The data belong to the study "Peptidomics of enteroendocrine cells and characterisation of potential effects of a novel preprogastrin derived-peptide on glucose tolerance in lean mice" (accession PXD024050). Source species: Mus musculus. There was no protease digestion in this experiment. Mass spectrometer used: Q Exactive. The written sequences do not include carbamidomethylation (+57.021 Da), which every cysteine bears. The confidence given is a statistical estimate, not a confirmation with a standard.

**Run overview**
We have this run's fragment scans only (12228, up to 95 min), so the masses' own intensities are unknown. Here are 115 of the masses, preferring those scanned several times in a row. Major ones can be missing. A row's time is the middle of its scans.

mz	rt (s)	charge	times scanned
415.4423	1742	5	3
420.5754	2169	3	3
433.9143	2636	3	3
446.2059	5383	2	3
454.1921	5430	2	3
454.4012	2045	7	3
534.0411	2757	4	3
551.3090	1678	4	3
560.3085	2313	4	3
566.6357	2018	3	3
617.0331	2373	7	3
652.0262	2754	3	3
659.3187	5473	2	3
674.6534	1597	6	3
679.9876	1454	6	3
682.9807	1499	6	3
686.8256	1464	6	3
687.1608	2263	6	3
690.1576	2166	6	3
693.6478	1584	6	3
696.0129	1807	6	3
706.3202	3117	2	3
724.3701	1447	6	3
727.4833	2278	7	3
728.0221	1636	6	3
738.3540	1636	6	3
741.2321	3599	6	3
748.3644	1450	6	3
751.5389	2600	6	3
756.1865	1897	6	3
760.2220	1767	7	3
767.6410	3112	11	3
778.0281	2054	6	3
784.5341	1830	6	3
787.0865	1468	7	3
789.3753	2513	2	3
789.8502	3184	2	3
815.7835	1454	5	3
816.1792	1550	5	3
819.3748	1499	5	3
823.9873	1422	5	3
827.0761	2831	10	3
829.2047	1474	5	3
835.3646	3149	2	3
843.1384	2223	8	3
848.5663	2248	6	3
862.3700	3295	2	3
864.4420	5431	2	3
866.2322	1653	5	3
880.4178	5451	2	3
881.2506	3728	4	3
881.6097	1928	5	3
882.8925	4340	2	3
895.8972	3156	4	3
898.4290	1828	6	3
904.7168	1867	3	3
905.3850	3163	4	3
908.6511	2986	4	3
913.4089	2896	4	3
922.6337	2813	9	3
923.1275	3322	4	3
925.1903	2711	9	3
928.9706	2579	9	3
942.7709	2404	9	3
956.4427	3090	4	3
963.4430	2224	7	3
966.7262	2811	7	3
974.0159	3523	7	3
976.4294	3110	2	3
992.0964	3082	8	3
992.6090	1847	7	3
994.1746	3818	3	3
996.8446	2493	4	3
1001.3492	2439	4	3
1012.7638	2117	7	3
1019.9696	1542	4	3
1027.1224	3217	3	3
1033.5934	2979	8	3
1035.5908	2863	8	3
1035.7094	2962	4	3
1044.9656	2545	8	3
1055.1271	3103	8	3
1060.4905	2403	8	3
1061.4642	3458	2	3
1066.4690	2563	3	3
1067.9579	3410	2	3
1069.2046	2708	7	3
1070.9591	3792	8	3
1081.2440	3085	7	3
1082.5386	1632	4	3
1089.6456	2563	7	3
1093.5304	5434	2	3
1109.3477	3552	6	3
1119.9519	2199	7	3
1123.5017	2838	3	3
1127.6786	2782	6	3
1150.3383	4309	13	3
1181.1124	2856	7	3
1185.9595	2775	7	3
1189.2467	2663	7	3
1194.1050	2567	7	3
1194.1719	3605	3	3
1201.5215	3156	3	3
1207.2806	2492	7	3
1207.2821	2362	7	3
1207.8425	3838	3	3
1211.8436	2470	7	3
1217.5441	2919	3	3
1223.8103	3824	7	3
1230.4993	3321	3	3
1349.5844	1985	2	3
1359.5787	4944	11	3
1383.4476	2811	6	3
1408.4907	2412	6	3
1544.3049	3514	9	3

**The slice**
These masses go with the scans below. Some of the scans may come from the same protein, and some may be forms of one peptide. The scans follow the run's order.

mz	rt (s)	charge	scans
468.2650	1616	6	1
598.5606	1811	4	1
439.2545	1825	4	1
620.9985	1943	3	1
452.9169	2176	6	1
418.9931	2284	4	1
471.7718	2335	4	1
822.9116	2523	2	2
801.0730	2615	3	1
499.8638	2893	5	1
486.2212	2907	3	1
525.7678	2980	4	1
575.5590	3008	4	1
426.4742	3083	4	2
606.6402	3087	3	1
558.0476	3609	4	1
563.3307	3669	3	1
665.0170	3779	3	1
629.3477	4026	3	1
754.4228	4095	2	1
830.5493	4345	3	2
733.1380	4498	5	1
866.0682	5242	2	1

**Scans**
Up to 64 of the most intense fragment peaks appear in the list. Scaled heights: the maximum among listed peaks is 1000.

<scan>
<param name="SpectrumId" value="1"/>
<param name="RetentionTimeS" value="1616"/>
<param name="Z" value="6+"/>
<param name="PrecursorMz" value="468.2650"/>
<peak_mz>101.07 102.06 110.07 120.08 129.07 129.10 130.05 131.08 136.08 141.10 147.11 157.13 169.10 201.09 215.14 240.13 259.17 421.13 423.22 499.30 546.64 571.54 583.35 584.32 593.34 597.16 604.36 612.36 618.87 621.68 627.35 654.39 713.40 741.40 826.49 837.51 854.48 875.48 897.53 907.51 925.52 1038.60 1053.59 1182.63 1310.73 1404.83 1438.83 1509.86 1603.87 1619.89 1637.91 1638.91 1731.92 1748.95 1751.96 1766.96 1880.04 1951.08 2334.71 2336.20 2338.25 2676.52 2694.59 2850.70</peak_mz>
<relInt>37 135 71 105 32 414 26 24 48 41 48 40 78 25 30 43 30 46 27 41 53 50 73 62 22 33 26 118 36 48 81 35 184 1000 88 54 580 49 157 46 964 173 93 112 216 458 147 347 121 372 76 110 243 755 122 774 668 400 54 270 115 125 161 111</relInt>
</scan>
What each peak is: 147.11 is y1 +K, 837.51 is y6, 1053.59 is y8 +SE, 1182.63 is y9 +E, 1310.73 is y10 +K, 1438.83 is y11 +K, 1509.86 is y12 +A, 1637.91 is y13 +Q, 546.64 is y13 3+, 1766.96 is y14 +E, 1880.04 is y15 +L, 627.35 is y15 3+, 1951.08 is y16 +A, 612.36 is b5, 741.40 is b6 +E, 854.48 is b7 +L, 925.52 is b8 +A, 1038.60 is b9 +L, 584.32 is b10 2+ +E, 129.10 is y1-H2O, 1748.95 is y14-H2O, 907.51 is b8-H2O, 713.40 is a6, 826.49 is a7, 897.53 is a8, 201.09 is internal AE, 101.07 is immonium Q, 102.06 is immonium E, 110.07 is immonium H, 1638.91 is y13 isotope
Peptide call: RRVAEELALEQAKKESEHQRRLK
Estimated probability: 99%

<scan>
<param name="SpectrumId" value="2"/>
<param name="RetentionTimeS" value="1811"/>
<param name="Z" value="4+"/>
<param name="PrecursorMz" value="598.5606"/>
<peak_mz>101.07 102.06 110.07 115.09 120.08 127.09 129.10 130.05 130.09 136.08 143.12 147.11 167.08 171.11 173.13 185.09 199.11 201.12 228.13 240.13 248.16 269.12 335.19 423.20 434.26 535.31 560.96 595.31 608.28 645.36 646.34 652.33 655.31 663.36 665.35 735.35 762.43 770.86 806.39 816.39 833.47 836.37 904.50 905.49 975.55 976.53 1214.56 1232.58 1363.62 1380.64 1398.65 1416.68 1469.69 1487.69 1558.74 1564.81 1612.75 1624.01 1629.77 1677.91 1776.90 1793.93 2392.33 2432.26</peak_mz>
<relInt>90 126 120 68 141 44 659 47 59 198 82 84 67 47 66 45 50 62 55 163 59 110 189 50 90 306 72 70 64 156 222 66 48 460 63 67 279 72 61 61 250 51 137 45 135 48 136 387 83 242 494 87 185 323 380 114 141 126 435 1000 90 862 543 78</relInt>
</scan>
What each peak is: 147.11 is y1 +K, 248.16 is y2 +T, 335.19 is y3 +S, 434.26 is y4 +V, 535.31 is y5 +T, 663.36 is y6 +Q, 762.43 is y7 +V, 833.47 is y8 +A, 904.50 is y9 +A, 975.55 is y10 +A, 836.37 is b7, 1232.58 is b11, 1416.68 is b13 +PS, 1487.69 is b14 +A, 1558.74 is b15 +A, 1629.77 is b16 +A, 129.10 is y1-H2O, 130.09 is y1-NH3, 645.36 is y6-H2O, 646.34 is y6-NH3, 240.13 is b2-H2O, 655.31 is b6-H2O, 1214.56 is b11-H2O, 608.28 is b11-NH3 2+, 1398.65 is b13-H2O, 1469.69 is b14-H2O, 735.35 is b14-H2O 2+, 770.86 is b15-H2O 2+, 1612.75 is b16-NH3, 806.39 is b16-H2O 2+, 102.06 is a1, 143.12 is internal AV-CO, 167.08 is internal PS-H2O, 171.11 is internal AV, 173.13 is internal TV-CO, 185.09 is internal PS, 201.12 is internal TV, 228.13 is internal VQ, 269.12 is internal PGN, 101.07 is immonium Q, 136.08 is immonium Y
Peptide call: EKTGQEYKPGNPSAAAVQTVSTK
Estimated probability: 99%

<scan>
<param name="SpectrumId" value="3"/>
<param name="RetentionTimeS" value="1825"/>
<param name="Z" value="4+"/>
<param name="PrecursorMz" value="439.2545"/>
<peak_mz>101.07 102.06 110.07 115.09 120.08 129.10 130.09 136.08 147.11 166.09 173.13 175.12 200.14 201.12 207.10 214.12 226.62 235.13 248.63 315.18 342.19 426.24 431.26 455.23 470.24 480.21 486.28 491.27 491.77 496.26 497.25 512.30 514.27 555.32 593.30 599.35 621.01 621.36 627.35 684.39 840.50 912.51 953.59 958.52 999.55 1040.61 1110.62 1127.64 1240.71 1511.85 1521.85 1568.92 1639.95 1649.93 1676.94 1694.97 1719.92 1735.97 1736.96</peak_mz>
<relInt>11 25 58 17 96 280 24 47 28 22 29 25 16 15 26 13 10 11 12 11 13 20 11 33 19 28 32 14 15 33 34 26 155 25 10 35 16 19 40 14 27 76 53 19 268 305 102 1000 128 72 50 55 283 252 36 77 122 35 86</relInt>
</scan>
What each peak is: 147.11 is y1 +K, 840.50 is y6, 953.59 is y7 +I, 1040.61 is y8 +S, 1127.64 is y9 +S, 1240.71 is y10 +L, 1568.92 is y13 +RAT, 1639.95 is y14 +A, 342.19 is b3 +NAR, 514.27 is b5 +AT, 627.35 is b6 +L, 129.10 is y1-H2O, 130.09 is y1-NH3, 200.14 is y3-NH3 2+, 512.30 is y8-NH3 2+, 1110.62 is y9-NH3, 555.32 is y9-H2O 2+, 496.26 is b5-H2O, 497.25 is b5-NH3, 248.63 is b5-H2O 2+, 486.28 is a5, 173.13 is internal LS-CO, 201.12 is internal LS, 110.07 is immonium H
Peptide call: NARATLSSIRHMIRK
Estimated probability: 99%

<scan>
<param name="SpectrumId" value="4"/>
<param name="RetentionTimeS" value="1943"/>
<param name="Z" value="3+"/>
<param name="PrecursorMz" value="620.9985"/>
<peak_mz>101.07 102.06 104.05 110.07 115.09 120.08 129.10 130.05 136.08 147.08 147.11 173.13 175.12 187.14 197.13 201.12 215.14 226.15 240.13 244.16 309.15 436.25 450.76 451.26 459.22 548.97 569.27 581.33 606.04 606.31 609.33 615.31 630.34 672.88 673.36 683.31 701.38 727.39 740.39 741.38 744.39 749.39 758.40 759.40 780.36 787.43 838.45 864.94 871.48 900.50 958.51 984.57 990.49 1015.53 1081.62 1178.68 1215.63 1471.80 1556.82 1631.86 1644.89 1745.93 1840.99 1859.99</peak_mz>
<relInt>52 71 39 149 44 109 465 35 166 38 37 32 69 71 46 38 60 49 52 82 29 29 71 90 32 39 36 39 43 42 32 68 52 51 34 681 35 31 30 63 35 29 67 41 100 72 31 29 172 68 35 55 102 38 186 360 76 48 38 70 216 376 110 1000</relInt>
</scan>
What each peak is: 147.11 is y1 +K, 244.16 is y2 +P, 630.34 is y5 +EEK, 758.40 is y6 +Q, 871.48 is y7 +I, 436.25 is y7 2+, 984.57 is y8 +I, 1081.62 is y9 +P, 1178.68 is y10 +P, 683.31 is b6, 780.36 is b7 +P, 990.49 is b9 +PI, 129.10 is y1-H2O, 226.15 is y2-H2O, 740.39 is y6-H2O, 741.38 is y6-NH3, 581.33 is y10-NH3 2+, 309.15 is internal NPP, 102.06 is immonium E
Peptide call: [Gln->pyro-Glu]-QREATNPPIIQEEKPK
Estimated probability: 99%

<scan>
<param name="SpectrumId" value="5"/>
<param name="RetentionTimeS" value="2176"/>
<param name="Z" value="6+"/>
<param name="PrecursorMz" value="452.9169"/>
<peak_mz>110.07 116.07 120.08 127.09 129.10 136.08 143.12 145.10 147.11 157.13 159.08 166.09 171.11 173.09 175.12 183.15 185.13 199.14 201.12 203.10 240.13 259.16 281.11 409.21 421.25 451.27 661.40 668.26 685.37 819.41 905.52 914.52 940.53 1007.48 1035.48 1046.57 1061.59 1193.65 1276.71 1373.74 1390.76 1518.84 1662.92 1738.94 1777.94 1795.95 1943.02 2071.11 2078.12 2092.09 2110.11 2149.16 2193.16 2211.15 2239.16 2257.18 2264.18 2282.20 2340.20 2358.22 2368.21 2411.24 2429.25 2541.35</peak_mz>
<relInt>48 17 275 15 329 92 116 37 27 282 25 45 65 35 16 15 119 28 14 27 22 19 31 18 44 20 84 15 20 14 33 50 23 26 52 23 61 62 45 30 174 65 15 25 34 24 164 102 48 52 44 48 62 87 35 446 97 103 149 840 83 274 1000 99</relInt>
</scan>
What each peak is: 166.09 is y1 +F, 281.11 is y2 +D, 409.21 is y3 +K, 914.52 is y7, 1061.59 is y8 +F, 1276.71 is y10 +SK, 1390.76 is y11 +N, 1518.84 is y12 +K, 1738.94 is y14 +GY, 1943.02 is y16 +GF, 2071.11 is y17 +K, 2257.18 is y19 +GE, 2358.22 is y20 +T, 2429.25 is y21 +A, 171.11 is b2 +VA, 2092.09 is b19, 1373.74 is y11-NH3, 2239.16 is y19-H2O, 2340.20 is y20-H2O, 2411.24 is y21-H2O, 143.12 is a2, 145.10 is internal AT-CO, 157.13 is internal AL-CO, 159.08 is internal TG, 173.09 is internal AT, 185.13 is internal AL, 110.07 is immonium H, 120.08 is immonium F, 136.08 is immonium Y
Peptide call: VALATGEKGFGYKNSKFHRVIKDF
Estimated probability: 99%

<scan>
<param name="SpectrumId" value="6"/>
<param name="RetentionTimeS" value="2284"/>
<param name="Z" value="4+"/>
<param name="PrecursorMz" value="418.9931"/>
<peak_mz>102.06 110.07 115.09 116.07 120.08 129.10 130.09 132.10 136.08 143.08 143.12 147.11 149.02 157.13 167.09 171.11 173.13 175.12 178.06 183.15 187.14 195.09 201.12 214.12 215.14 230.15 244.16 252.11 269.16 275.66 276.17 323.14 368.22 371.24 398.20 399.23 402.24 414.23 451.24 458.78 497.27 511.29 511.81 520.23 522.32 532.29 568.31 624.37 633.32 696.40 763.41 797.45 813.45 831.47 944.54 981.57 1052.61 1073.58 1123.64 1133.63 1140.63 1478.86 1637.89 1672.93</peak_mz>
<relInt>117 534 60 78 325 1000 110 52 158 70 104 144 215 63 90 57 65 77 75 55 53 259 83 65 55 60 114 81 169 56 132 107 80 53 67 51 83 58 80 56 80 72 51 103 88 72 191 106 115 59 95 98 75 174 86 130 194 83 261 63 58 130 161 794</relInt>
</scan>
What each peak is: 132.10 is y1 +L, 269.16 is y2 +H, 398.20 is y3 +E, 497.27 is y4 +V, 568.31 is y5 +A, 696.40 is y6 +K, 797.45 is y7 +T, 399.23 is y7 2+, 981.57 is y9 +AL, 1052.61 is y10 +A, 1123.64 is y11 +A, 1478.86 is y15, 195.09 is b2 +GH, 252.11 is b3 +G, 323.14 is b4 +A, 451.24 is b5 +K, 275.66 is b6 2+ +V, 763.41 is b9 +AAA, 532.29 is b6-H2O, 167.09 is a2, 1672.93 is p, 214.12 is internal AAA, 102.06 is immonium E, 110.07 is immonium H
Peptide call: GHGAKVAAALTKAVEHL
Estimated probability: 99%

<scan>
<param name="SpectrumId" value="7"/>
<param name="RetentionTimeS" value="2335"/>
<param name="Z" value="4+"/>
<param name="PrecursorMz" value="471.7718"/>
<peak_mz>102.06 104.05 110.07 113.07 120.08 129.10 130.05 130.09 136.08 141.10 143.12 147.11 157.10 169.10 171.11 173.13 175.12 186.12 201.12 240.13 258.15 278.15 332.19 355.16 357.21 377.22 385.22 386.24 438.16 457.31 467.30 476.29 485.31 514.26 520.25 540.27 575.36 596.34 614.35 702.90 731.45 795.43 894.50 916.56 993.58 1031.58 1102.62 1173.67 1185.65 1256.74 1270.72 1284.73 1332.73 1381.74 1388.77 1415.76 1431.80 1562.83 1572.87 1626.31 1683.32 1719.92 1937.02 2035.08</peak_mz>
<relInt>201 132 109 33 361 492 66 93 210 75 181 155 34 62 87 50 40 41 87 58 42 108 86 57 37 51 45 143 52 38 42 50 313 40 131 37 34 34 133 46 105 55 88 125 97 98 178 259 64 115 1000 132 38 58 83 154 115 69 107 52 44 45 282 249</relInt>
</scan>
What each peak is: 147.11 is y1 +K, 278.15 is y2 +M, 377.22 is y3 +V, 476.29 is y4 +V, 575.36 is y5 +V, 731.45 is y7 +GV, 916.56 is y9 +GK, 1031.58 is y10 +D, 1102.62 is y11 +A, 1173.67 is y12 +A, 1270.72 is y13 +P, 386.24 is b4, 485.31 is b5 +V, 614.35 is b6 +E, 385.22 is b12 3+, 129.10 is y1-H2O, 130.09 is y1-NH3, 1381.74 is y14-H2O, 467.30 is b5-H2O, 596.34 is b6-H2O, 1719.92 is b18-H2O, 457.31 is a5, 141.10 is internal PA-CO, 157.10 is internal VG, 169.10 is internal PA, 173.13 is internal TV-CO, 186.12 is internal GK, 201.12 is internal TV, 240.13 is internal PAA, 258.15 is internal TVG, 355.16 is internal PAAD, 357.21 is internal TVGV, 540.27 is internal PAADGK, 102.06 is immonium E, 104.05 is immonium M
Peptide call: KTVGVEPAADGKGVVVVMK
Estimated probability: 99%

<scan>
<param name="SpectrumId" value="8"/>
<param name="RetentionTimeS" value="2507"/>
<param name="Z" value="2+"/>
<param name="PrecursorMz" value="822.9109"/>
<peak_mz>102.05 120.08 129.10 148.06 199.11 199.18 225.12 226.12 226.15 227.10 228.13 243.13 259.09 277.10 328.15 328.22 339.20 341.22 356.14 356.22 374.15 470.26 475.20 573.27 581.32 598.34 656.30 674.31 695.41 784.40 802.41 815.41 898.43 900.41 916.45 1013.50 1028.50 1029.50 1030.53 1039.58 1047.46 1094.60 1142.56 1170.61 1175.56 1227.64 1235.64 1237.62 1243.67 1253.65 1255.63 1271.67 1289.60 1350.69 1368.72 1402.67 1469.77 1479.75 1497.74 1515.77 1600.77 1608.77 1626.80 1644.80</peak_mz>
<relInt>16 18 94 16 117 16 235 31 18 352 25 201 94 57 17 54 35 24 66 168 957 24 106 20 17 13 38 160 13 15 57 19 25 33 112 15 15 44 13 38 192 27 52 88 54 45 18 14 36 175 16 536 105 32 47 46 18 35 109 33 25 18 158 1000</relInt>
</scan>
What each peak is: 148.06 is y1 +E, 277.10 is y2 +E, 374.15 is y3 +P, 475.20 is y4 +T, 1047.46 is y9, 1175.56 is y10 +K, 1289.60 is y11 +N, 1402.67 is y12 +L, 1515.77 is y13 +L, 243.13 is b2 +[Acetyl]-SL, 356.22 is b3 +L, 470.26 is b4 +N, 598.34 is b5 +K, 695.41 is b6 +P, 1039.58 is b9 +KSE, 1170.61 is b10 +M, 1271.67 is b11 +T, 1368.72 is b12 +P, 1497.74 is b13 +E, 259.09 is y2-H2O, 356.14 is y3-H2O, 225.12 is b2-H2O, 581.32 is b5-NH3, 1253.65 is b11-H2O, 1350.69 is b12-H2O, 1479.75 is b13-H2O, 102.05 is a1, 328.22 is a3, 1243.67 is a11, 1469.77 is a13, 1644.80 is p, 199.11 is internal TP, 226.15 is internal KP, 227.10 is internal PE, 228.13 is internal LN, 328.15 is internal TPE, 341.22 is internal LLN, 573.27 is internal PKSEM, 674.31 is internal PKSEMT
Peptide call: [Acetyl]-SLLNKPKSEMTPEE
Estimated probability: 99%

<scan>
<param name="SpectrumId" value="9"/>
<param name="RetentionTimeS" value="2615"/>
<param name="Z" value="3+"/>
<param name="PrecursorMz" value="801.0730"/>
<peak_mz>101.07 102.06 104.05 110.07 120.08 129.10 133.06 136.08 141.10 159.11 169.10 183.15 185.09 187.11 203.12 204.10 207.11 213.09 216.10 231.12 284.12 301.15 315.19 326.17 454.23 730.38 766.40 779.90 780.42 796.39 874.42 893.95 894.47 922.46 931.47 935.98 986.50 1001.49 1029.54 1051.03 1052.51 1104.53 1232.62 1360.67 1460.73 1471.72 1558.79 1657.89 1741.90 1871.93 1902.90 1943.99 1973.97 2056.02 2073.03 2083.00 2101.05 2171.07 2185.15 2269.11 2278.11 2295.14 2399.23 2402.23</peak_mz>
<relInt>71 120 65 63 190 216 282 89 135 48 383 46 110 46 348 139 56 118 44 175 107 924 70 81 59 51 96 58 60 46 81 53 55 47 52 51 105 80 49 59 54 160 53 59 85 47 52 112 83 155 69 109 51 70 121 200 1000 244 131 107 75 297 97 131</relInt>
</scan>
What each peak is: 133.06 is y1 +N, 204.10 is y2 +A, 301.15 is y3 +P, 2171.07 is y20, 231.12 is b2 +MV, 1104.53 is b10, 1232.62 is b11 +K, 1360.67 is b12 +Q, 730.38 is b13 2+ +V, 779.90 is b14 2+ +V, 1657.89 is b15 +V, 986.50 is b18 2+ +EGQ, 2101.05 is b19 +E, 1051.03 is b19 2+, 2269.11 is b21 +PA, 284.12 is y3-NH3, 2083.00 is y19-NH3, 203.12 is a2, 141.10 is internal PA-CO, 169.10 is internal PA, 101.07 is immonium Q, 102.06 is immonium E, 104.05 is immonium M
Peptide call: MVADTISRTEKQVVVEGQEPAN
Estimated probability: 99%

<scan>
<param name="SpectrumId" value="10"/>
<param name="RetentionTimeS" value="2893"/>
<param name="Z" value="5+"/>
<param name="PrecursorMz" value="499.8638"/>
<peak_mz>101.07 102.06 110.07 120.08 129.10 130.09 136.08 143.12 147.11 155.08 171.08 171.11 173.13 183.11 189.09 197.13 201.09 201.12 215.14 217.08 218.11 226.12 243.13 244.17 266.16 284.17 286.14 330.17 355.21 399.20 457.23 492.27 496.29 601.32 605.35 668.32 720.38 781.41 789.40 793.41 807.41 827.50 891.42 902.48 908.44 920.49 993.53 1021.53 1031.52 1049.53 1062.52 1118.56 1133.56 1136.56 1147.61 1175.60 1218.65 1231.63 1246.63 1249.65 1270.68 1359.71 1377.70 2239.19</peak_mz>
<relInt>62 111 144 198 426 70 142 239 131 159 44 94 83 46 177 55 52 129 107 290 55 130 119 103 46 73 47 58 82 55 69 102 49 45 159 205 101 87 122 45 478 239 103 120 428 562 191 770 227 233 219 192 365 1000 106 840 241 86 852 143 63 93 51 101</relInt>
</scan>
What each peak is: 147.11 is y1 +K, 284.17 is y2 +H, 355.21 is y3 +A, 492.27 is y4 +H, 605.35 is y5 +L, 720.38 is y6 +D, 807.41 is y7 +S, 920.49 is y8 +L, 1049.53 is y9 +E, 1136.56 is y10 +S, 1249.65 is y11 +L, 1377.70 is y13 +GA, 793.41 is b7, 908.44 is b8 +D, 1021.53 is b9 +L, 1118.56 is b10 +P, 1175.60 is b11 +G, 1246.63 is b12 +A, 1359.71 is b13 +L, 129.10 is y1-H2O, 130.09 is y1-NH3, 266.16 is y2-H2O, 789.40 is y7-H2O, 902.48 is y8-H2O, 1031.52 is y9-H2O, 1231.63 is y11-H2O, 183.11 is b2-NH3, 891.42 is b8-NH3, 993.53 is b19-H2O 2+, 1062.52 is b20-NH3 2+, 1147.61 is a11, 1218.65 is a12, 143.12 is internal AV-CO, 155.08 is internal PG, 171.11 is internal AV, 173.13 is internal LS-CO, 189.09 is internal SE-CO, 201.12 is internal LS, 215.14 is internal EL-CO, 217.08 is internal SE, 226.12 is internal PGA, 243.13 is internal EL, 330.17 is internal LSE, 457.23 is internal LDDL, 102.06 is immonium E, 110.07 is immonium H
Peptide call: KAVEHLDDLPGALSELSDLHAHK
Estimated probability: 99%

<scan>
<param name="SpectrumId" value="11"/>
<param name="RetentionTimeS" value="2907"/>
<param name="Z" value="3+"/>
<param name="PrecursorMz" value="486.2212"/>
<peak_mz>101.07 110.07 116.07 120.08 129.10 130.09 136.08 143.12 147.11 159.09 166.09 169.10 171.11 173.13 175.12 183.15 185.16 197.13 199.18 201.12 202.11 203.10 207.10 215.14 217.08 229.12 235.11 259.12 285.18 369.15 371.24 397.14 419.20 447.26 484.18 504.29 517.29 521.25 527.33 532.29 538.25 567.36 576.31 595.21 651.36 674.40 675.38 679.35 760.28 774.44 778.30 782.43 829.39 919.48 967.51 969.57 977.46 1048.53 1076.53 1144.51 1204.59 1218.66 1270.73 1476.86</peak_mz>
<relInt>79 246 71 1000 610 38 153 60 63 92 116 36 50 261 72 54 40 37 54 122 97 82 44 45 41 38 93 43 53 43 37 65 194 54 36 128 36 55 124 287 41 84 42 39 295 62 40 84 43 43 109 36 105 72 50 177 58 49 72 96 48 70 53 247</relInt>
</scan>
What each peak is: 166.09 is y1 +F, 778.30 is y7, 419.20 is b3 +FRD, 532.29 is b4 +L, 679.35 is b5 +F, 538.25 is b9 2+, 760.28 is y7-H2O, 1144.51 is b10-H2O, 504.29 is a4, 651.36 is a5, 397.14 is internal SDGH, 110.07 is immonium H, 120.08 is immonium F
Peptide call: FRDLFSDGHSEF
Estimated probability: 90%

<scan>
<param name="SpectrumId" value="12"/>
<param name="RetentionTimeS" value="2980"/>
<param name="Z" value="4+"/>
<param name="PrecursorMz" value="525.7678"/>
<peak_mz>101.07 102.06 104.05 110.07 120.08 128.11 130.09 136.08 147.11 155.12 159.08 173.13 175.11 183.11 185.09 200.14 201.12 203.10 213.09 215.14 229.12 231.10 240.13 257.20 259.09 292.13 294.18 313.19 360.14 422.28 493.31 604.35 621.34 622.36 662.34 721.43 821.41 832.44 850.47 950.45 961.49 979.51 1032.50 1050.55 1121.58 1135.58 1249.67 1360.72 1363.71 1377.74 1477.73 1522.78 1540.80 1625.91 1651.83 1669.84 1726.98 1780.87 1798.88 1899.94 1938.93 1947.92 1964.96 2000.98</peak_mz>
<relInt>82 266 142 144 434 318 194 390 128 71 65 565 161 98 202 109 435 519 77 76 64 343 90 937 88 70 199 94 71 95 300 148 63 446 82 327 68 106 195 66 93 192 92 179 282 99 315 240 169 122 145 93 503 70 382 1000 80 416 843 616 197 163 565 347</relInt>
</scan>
What each peak is: 147.11 is y1 +K, 294.18 is y2 +F, 422.28 is y3 +K, 493.31 is y4 +A, 622.36 is y5 +E, 721.43 is y6 +V, 850.47 is y7 +E, 979.51 is y8 +E, 1050.55 is y9 +A, 1121.58 is y10 +A, 1249.67 is y11 +K, 1377.74 is y12 +Q, 1540.80 is y13 +Y, 1669.84 is y14 +E, 1798.88 is y15 +E, 1899.94 is y16 +T, 2000.98 is y17 +T, 201.12 is b2 +VT, 130.09 is y1-NH3, 604.35 is y5-H2O, 961.49 is y8-H2O, 1360.72 is y12-NH3, 1522.78 is y13-H2O, 1651.83 is y14-H2O, 1780.87 is y15-H2O, 183.11 is b2-H2O, 1032.50 is b9-H2O, 173.13 is a2, 175.11 is internal TT-CO, 185.09 is internal TT-H2O, 200.14 is internal KA, 203.10 is internal TT, 213.09 is internal TE-H2O, 229.12 is internal EV, 231.10 is internal TE, 259.09 is internal EE, 292.13 is internal YQ, 360.14 is internal TEE, 101.07 is immonium Q, 102.06 is immonium E, 120.08 is immonium F, 136.08 is immonium Y
Peptide call: VTTEEYQKAAEEVEAKFK
Estimated probability: 99%

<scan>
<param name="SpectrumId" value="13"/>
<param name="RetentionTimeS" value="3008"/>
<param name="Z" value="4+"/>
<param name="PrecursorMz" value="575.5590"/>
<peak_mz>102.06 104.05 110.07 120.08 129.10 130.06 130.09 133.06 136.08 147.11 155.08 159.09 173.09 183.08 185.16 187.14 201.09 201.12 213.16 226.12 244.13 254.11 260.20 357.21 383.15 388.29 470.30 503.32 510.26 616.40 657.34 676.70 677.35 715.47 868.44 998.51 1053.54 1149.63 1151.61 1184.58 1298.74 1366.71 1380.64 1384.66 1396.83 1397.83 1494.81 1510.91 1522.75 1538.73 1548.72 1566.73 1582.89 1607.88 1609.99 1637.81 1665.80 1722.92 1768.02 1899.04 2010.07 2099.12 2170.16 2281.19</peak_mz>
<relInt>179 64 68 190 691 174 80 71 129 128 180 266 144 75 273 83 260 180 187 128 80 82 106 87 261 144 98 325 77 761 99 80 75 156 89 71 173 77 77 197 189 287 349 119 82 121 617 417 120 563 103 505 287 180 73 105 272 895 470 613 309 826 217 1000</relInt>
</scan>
What each peak is: none
Peptide call: not identified

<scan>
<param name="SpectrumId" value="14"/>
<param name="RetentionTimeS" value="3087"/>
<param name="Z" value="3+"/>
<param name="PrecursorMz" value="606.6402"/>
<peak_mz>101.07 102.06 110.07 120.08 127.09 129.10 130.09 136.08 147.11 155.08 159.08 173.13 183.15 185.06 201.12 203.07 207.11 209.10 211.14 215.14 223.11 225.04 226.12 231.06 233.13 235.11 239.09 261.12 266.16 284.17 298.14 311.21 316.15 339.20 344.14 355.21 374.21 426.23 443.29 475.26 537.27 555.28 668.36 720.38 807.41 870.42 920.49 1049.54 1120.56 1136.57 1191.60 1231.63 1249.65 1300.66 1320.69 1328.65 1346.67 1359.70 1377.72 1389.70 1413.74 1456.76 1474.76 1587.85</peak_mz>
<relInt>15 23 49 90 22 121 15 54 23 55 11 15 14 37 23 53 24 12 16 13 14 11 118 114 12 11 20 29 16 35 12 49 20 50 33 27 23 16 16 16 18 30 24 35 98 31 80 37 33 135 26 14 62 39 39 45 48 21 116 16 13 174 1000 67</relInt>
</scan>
Compared with scan 10, the neutral mass is about 677.38 Da lighter. The peaks in common include scan 10's y3, y6, y7, y8, y9, y10, y11 and y13. Shifted by that mass: scan 10's b8 to 231.06 (b2 here), b9 to 344.14 (b3 here).
What each peak is: 147.11 is y1 +K, 284.17 is y2 +H, 355.21 is y3 +A, 720.38 is y6 +DLH, 807.41 is y7 +S, 920.49 is y8 +L, 1049.54 is y9 +E, 1136.57 is y10 +S, 1249.65 is y11 +L, 1320.69 is y12 +A, 1377.72 is y13 +G, 1474.76 is y14 +P, 1587.85 is y15 +L, 231.06 is b2 +DD, 344.14 is b3 +L, 129.10 is y1-H2O, 130.09 is y1-NH3, 266.16 is y2-H2O, 1231.63 is y11-H2O, 1359.70 is y13-H2O, 1456.76 is y14-H2O, 203.07 is a2, 316.15 is a3, 127.09 is internal PG-CO, 155.08 is internal PG, 173.13 is internal LS-CO, 183.15 is internal LP-CO, 201.12 is internal LS, 209.10 is internal HA, 211.14 is internal LP, 226.12 is internal PGA, 339.20 is internal LPGA, 426.23 is internal PGALS, 555.28 is internal PGALSE, 102.06 is immonium E, 110.07 is immonium H
Peptide call: DDLPGALSELSDLHAHK
Estimated probability: 99%

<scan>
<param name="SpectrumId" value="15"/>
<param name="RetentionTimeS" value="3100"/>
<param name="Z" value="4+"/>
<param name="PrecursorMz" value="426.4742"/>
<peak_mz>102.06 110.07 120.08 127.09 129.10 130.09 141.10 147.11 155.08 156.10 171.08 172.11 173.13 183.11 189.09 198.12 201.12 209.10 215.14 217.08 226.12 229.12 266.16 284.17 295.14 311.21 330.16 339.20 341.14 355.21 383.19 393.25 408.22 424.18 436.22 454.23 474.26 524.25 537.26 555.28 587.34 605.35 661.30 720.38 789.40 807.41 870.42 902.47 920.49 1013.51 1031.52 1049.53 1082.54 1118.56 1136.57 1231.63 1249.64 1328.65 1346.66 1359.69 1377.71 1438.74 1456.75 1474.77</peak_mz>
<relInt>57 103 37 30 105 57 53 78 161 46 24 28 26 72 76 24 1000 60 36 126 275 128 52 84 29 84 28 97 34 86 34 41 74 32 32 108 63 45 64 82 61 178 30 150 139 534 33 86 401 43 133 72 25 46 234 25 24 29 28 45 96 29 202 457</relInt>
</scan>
Compared with scan 14, the neutral mass is about 115.03 Da lighter. The peaks in common include that scan's y6, y7, y8, y9, y10, y11, y13 and y14. Shifted by that mass: scan 14's b3 to 229.12 (b2 here).
What each peak is: 147.11 is y1 +K, 284.17 is y2 +H, 355.21 is y3 +A, 605.35 is y5 +LH, 720.38 is y6 +D, 807.41 is y7 +S, 920.49 is y8 +L, 1049.53 is y9 +E, 1136.57 is y10 +S, 1249.64 is y11 +L, 1377.71 is y13 +GA, 1474.77 is y14 +P, 229.12 is b2 +DL, 383.19 is b4 +PG, 454.23 is b5 +A, 129.10 is y1-H2O, 130.09 is y1-NH3, 266.16 is y2-H2O, 474.26 is y4-H2O, 789.40 is y7-H2O, 902.47 is y8-H2O, 1031.52 is y9-H2O, 1118.56 is y10-H2O, 1231.63 is y11-H2O, 1359.69 is y13-H2O, 1456.75 is y14-H2O, 436.22 is b5-H2O, 201.12 is a2, 127.09 is internal PG-CO, 155.08 is internal PG, 189.09 is internal SE-CO, 209.10 is internal HA, 217.08 is internal SE, 226.12 is internal PGA, 330.16 is internal LSE, 339.20 is internal LPGA, 555.28 is internal PGALSE, 102.06 is immonium E, 110.07 is immonium H
Peptide call: DLPGALSELSDLHAHK
Estimated probability: 99%

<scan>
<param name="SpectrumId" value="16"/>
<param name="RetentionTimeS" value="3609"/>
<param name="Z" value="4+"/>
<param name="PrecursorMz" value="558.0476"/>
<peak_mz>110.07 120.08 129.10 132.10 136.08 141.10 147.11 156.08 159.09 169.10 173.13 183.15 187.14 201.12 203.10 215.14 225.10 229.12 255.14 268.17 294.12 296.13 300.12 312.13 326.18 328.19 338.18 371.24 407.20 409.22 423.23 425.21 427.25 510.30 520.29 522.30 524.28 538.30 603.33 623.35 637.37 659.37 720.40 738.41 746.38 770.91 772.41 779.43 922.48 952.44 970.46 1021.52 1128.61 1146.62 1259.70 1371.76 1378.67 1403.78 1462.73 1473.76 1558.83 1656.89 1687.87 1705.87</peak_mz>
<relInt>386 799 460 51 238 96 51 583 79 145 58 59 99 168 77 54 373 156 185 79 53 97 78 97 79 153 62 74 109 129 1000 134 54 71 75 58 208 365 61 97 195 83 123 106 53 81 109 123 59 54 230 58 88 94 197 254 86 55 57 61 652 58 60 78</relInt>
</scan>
What each peak is: 156.08 is y1 +H, 255.14 is y2 +V, 326.18 is y3 +A, 423.23 is y4 +P, 524.28 is y5 +T, 970.46 is y9, 1378.67 is y13, 746.38 is y14 2+ +L, 225.10 is b2 +SH, 312.13 is b3 +S, 425.21 is b4 +L, 538.30 is b5 +L, 637.37 is b6 +V, 738.41 is b7 +T, 1146.62 is b11, 1259.70 is b12 +L, 1558.83 is b15 +PSD, 1705.87 is b16 +F, 952.44 is y9-H2O, 1473.76 is y14-H2O, 294.12 is b3-H2O, 407.20 is b4-H2O, 720.40 is b7-H2O, 1128.61 is b11-H2O, 770.91 is b15-H2O 2+, 1687.87 is b16-H2O, 510.30 is a5, 141.10 is internal PA-CO, 169.10 is internal PA, 173.13 is internal SL-CO, 187.14 is internal TL-CO, 201.12 is internal SL, 215.14 is internal TL, 268.17 is internal PAV, 296.13 is internal ASH, 300.12 is internal PSD, 338.18 is internal HSL, 409.22 is internal LASH, 110.07 is immonium H, 120.08 is immonium F
Peptide call: SHSLLVTLASHLPSDFTPAVH
Estimated probability: 99%

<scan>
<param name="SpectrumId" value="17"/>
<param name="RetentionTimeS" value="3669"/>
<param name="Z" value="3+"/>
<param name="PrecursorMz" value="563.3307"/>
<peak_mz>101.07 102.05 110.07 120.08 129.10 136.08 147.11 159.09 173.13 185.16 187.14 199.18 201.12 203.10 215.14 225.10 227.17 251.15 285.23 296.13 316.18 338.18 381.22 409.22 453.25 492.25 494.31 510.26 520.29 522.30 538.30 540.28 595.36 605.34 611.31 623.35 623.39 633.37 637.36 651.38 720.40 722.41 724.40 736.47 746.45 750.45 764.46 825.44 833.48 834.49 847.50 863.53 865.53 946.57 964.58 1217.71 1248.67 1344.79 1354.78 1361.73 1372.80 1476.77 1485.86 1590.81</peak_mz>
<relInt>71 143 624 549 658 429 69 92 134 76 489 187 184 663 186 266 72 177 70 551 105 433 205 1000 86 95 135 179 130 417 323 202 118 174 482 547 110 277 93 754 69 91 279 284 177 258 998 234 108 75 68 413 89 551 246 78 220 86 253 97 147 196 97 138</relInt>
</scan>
What each peak is: 203.10 is y2 +PS, 316.18 is y3 +L, 540.28 is y5 +SH, 611.31 is y6 +A, 724.40 is y7 +L, 825.44 is y8 +T, 227.17 is b2 +LL, 538.30 is b5 +SHS, 651.38 is b6 +L, 764.46 is b7 +L, 863.53 is b8 +V, 964.58 is b9 +T, 1372.80 is b13, 1485.86 is b14 +L, 520.29 is b5-H2O, 633.37 is b6-H2O, 746.45 is b7-H2O, 946.57 is b9-H2O, 1217.71 is b12-H2O, 1354.78 is b13-H2O, 199.18 is a2, 623.39 is a6, 736.47 is a7, 1344.79 is a13, 173.13 is internal LS-CO, 187.14 is internal TL-CO, 201.12 is internal LS, 215.14 is internal TL, 225.10 is internal SH, 251.15 is internal HL, 296.13 is internal ASH, 338.18 is internal LSH, 409.22 is internal LASH, 110.07 is immonium H
Peptide call: LLSHSLLVTLASHLPS
Estimated probability: 99%

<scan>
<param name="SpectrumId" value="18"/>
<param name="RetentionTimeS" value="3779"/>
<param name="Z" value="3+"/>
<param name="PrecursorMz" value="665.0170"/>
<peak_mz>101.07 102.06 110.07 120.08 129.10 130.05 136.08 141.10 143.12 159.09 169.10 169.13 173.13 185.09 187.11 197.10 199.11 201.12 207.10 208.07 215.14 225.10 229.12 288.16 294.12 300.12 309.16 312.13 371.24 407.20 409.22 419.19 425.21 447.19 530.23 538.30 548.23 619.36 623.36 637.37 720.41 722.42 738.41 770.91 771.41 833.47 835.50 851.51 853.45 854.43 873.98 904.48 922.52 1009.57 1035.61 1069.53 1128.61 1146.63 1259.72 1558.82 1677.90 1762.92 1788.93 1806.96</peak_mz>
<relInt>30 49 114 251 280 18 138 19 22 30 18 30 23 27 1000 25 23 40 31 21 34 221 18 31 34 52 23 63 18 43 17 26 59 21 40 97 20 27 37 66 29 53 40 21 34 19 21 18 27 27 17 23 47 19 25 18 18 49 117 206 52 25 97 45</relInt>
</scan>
Relative to scan 16, the neutral mass is about 236.13 Da lighter. Recurring here: that scan's b3, b4, b5, b6, b7, b11, b12 and b15. Moved by the same mass: scan 16's y4 to 187.11 (y2 here), y5 to 288.16 (y3 here).
What each peak is: 187.11 is y2 +PA, 288.16 is y3 +T, 225.10 is b2 +SH, 312.13 is b3 +S, 425.21 is b4 +L, 538.30 is b5 +L, 637.37 is b6 +V, 738.41 is b7 +T, 851.51 is b8 +L, 922.52 is b9 +A, 1009.57 is b10 +S, 1146.63 is b11 +H, 1259.72 is b12 +L, 1558.82 is b15 +PSD, 853.45 is b16 2+ +F, 1806.96 is b17 +T, 169.10 is y2-H2O, 294.12 is b3-H2O, 407.20 is b4-H2O, 619.36 is b6-H2O, 720.41 is b7-H2O, 1128.61 is b11-H2O, 770.91 is b15-H2O 2+, 1788.93 is b17-H2O, 197.10 is a2, 173.13 is internal SL-CO, 185.09 is internal PS, 199.11 is internal TP, 201.12 is internal SL, 215.14 is internal TL, 300.12 is internal PSD, 409.22 is internal LASH, 447.19 is internal PSDF, 548.23 is internal PSDFT, 110.07 is immonium H, 120.08 is immonium F, 771.41 is b15-H2O 2+ isotope
Peptide call: SHSLLVTLASHLPSDFTPA
Estimated probability: 99%

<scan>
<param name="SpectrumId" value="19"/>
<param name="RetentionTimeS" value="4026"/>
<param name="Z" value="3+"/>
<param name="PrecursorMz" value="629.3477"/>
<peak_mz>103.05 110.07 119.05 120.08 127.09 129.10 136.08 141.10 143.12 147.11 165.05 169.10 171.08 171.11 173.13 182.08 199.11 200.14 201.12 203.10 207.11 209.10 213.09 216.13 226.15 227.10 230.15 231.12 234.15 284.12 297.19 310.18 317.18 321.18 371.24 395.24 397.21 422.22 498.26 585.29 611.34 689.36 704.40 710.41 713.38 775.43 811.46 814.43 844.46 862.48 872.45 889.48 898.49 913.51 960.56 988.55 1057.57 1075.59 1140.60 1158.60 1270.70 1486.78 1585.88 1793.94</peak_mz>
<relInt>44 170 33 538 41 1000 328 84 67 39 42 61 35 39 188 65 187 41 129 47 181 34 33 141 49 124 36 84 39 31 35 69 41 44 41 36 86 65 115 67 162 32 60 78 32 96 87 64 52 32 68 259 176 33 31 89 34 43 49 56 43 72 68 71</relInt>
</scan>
What each peak is: 182.08 is y1 +Y, 310.18 is y2 +K, 397.21 is y3 +S, 199.11 is y3 2+, 498.26 is y4 +T, 611.34 is y5 +L, 710.41 is y6 +V, 811.46 is y7 +T, 898.49 is y8 +S, 201.12 is b2 +SL, 704.40 is b6, 775.43 is b7 +A, 889.48 is b8 +N, 988.55 is b9 +V, 1075.59 is b10 +S, 713.38 is y13-NH3 2+, 872.45 is b8-NH3, 1057.57 is b10-H2O, 844.46 is b16-NH3 2+, 173.13 is a2, 960.56 is a9, 216.13 is internal SK, 317.18 is internal TSK, 120.08 is immonium F, 136.08 is immonium Y
Peptide call: SLDKFLANVSTVLTSKY
Estimated probability: 99%

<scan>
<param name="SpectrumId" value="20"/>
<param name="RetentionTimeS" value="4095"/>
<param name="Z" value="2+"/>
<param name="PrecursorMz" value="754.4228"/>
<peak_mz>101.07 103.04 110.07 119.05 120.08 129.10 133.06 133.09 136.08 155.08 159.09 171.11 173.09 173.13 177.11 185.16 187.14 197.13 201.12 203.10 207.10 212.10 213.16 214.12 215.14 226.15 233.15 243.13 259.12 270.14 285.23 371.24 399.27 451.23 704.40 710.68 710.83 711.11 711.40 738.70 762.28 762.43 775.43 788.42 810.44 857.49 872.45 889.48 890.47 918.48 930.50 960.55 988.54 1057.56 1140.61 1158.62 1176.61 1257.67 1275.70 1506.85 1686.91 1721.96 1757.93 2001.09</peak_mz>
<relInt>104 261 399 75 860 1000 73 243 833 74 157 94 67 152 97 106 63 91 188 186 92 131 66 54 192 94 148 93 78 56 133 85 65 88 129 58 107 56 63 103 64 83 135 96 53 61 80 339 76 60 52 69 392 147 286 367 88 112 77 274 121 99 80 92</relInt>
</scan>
Relative to scan 19, the neutral mass is about 378.19 Da lighter. Recurring here: scan 19's b2, b6, b7, b8 and b9. Shifted by that mass: that scan's y5 to 233.15 (y2 here).
What each peak is: 233.15 is y2 +LT, 201.12 is b2 +SL, 704.40 is b6, 775.43 is b7 +A, 889.48 is b8 +N, 988.54 is b9 +V, 1176.61 is b11 +ST, 1275.70 is b12 +V, 215.14 is y2-H2O, 872.45 is b8-NH3, 1057.56 is b10-H2O, 1158.62 is b11-H2O, 1257.67 is b12-H2O, 173.13 is a2, 960.55 is a9, 120.08 is immonium F
Peptide call: SLDKFLANVSTVLT
Estimated probability: 99%

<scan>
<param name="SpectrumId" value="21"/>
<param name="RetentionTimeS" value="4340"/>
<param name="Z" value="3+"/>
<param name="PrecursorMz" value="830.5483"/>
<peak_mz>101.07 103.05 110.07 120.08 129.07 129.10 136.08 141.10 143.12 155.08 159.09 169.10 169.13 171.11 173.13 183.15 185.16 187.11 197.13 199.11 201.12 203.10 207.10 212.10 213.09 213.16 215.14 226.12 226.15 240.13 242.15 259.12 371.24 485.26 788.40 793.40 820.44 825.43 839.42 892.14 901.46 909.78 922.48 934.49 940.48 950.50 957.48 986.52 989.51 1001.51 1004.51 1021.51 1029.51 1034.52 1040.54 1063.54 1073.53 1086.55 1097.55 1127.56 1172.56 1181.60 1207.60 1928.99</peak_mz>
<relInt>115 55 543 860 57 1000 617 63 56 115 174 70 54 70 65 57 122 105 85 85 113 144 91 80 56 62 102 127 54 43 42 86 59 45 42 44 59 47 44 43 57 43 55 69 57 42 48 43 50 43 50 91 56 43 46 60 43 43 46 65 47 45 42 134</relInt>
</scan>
What each peak is: none
Peptide call: none found

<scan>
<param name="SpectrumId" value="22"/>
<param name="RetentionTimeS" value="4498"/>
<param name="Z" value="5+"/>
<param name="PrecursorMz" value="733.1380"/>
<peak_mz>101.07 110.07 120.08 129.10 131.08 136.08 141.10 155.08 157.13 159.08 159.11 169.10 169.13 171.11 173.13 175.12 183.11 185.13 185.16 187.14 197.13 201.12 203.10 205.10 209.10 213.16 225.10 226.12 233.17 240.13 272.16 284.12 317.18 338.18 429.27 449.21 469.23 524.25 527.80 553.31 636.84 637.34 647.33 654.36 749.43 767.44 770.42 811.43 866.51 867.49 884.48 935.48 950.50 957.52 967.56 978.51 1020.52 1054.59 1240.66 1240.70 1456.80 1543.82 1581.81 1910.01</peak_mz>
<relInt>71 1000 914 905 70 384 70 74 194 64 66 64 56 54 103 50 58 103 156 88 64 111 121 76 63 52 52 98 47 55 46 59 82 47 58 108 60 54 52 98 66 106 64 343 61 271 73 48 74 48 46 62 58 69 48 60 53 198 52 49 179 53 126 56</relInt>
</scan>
What each peak is: none
Peptide call: unassigned

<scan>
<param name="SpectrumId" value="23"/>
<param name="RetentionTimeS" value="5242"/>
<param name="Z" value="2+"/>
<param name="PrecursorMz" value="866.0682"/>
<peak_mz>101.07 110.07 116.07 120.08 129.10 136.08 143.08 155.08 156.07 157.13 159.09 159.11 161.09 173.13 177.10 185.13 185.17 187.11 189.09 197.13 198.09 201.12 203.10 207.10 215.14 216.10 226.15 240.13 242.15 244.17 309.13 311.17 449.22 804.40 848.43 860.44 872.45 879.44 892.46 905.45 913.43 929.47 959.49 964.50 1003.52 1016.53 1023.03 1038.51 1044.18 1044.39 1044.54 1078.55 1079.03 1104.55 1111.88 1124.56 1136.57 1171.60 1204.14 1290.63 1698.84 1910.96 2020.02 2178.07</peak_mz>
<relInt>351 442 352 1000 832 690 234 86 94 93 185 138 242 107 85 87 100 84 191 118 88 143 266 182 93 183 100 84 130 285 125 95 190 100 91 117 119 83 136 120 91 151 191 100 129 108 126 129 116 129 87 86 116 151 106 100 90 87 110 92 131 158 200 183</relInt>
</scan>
What each peak is: none
Peptide call: not identified

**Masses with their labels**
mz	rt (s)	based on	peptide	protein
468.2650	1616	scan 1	RRVAEELALEQAKKESEHQRRLK	Chchd3
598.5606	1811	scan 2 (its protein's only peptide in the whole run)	EKTGQEYKPGNPSAAAVQTVSTK	Eprs1 (rests on one peptide)
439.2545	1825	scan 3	NARATLSSIRHMIRK	Rpl28
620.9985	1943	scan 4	[Gln->pyro-Glu]-QREATNPPIIQEEKPK	Pdia3
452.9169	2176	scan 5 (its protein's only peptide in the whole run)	VALATGEKGFGYKNSKFHRVIKDF	Ppib (rests on one peptide)
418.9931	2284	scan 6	GHGAKVAAALTKAVEHL	HBA of Bos taurus (or a close relative), a contaminant
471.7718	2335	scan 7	KTVGVEPAADGKGVVVVMK	Rpl28
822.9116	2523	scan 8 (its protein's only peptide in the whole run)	[Acetyl]-SLLNKPKSEMTPEE	Snrpd2 (rests on one peptide)
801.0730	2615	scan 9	MVADTISRTEKQVVVEGQEPAN	Vil1
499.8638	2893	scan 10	KAVEHLDDLPGALSELSDLHAHK	HBA of Bos taurus (or a close relative), a contaminant
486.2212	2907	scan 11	FRDLFSDGHSEF	Pdia3
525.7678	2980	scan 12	VTTEEYQKAAEEVEAKFK	Chchd3
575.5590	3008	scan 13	unlabelled	-
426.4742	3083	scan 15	DLPGALSELSDLHAHK	HBA of Bos taurus (or a close relative), a contaminant
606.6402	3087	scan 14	DDLPGALSELSDLHAHK	HBA of Bos taurus (or a close relative), a contaminant
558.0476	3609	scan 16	SHSLLVTLASHLPSDFTPAVH	HBA of Bos taurus (or a close relative), a contaminant
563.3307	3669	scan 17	LLSHSLLVTLASHLPS	HBA of Bos taurus (or a close relative), a contaminant
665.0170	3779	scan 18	SHSLLVTLASHLPSDFTPA	HBA of Bos taurus (or a close relative), a contaminant
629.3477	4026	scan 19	SLDKFLANVSTVLTSKY	HBA of Bos taurus (or a close relative), a contaminant
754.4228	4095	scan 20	SLDKFLANVSTVLT	HBA of Bos taurus (or a close relative), a contaminant
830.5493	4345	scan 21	unlabelled	-
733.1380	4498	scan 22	unlabelled	-
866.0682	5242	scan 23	unlabelled	-

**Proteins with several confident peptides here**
- Scans 1 and 12: 2 peptides of MICOS complex subunit Mic19 (Chchd3, Q9CRB9). These scans cover residues 64-86 and 158-175 of its 227 residues.
- Scans 3 and 7: 2 peptides of Large ribosomal subunit protein eL28 (Rpl28, P41105). These scans cover residues 47-65 and 85-99 of its 137 residues.
- Scans 4 and 11: 2 peptides of Protein disulfide-isomerase A3 (Pdia3, P27773). These scans cover residues 160-171 and 481-496 of its 505 residues.
- Scans 6, 10, 14, 15, 16, 17, 18, 19 and 20: 9 peptides of Hemoglobin subunit alpha (HBA, P01966, Bos taurus), a common contaminant. These scans cover residues 58-91, 101-123 and 125-141 of its 142 residues.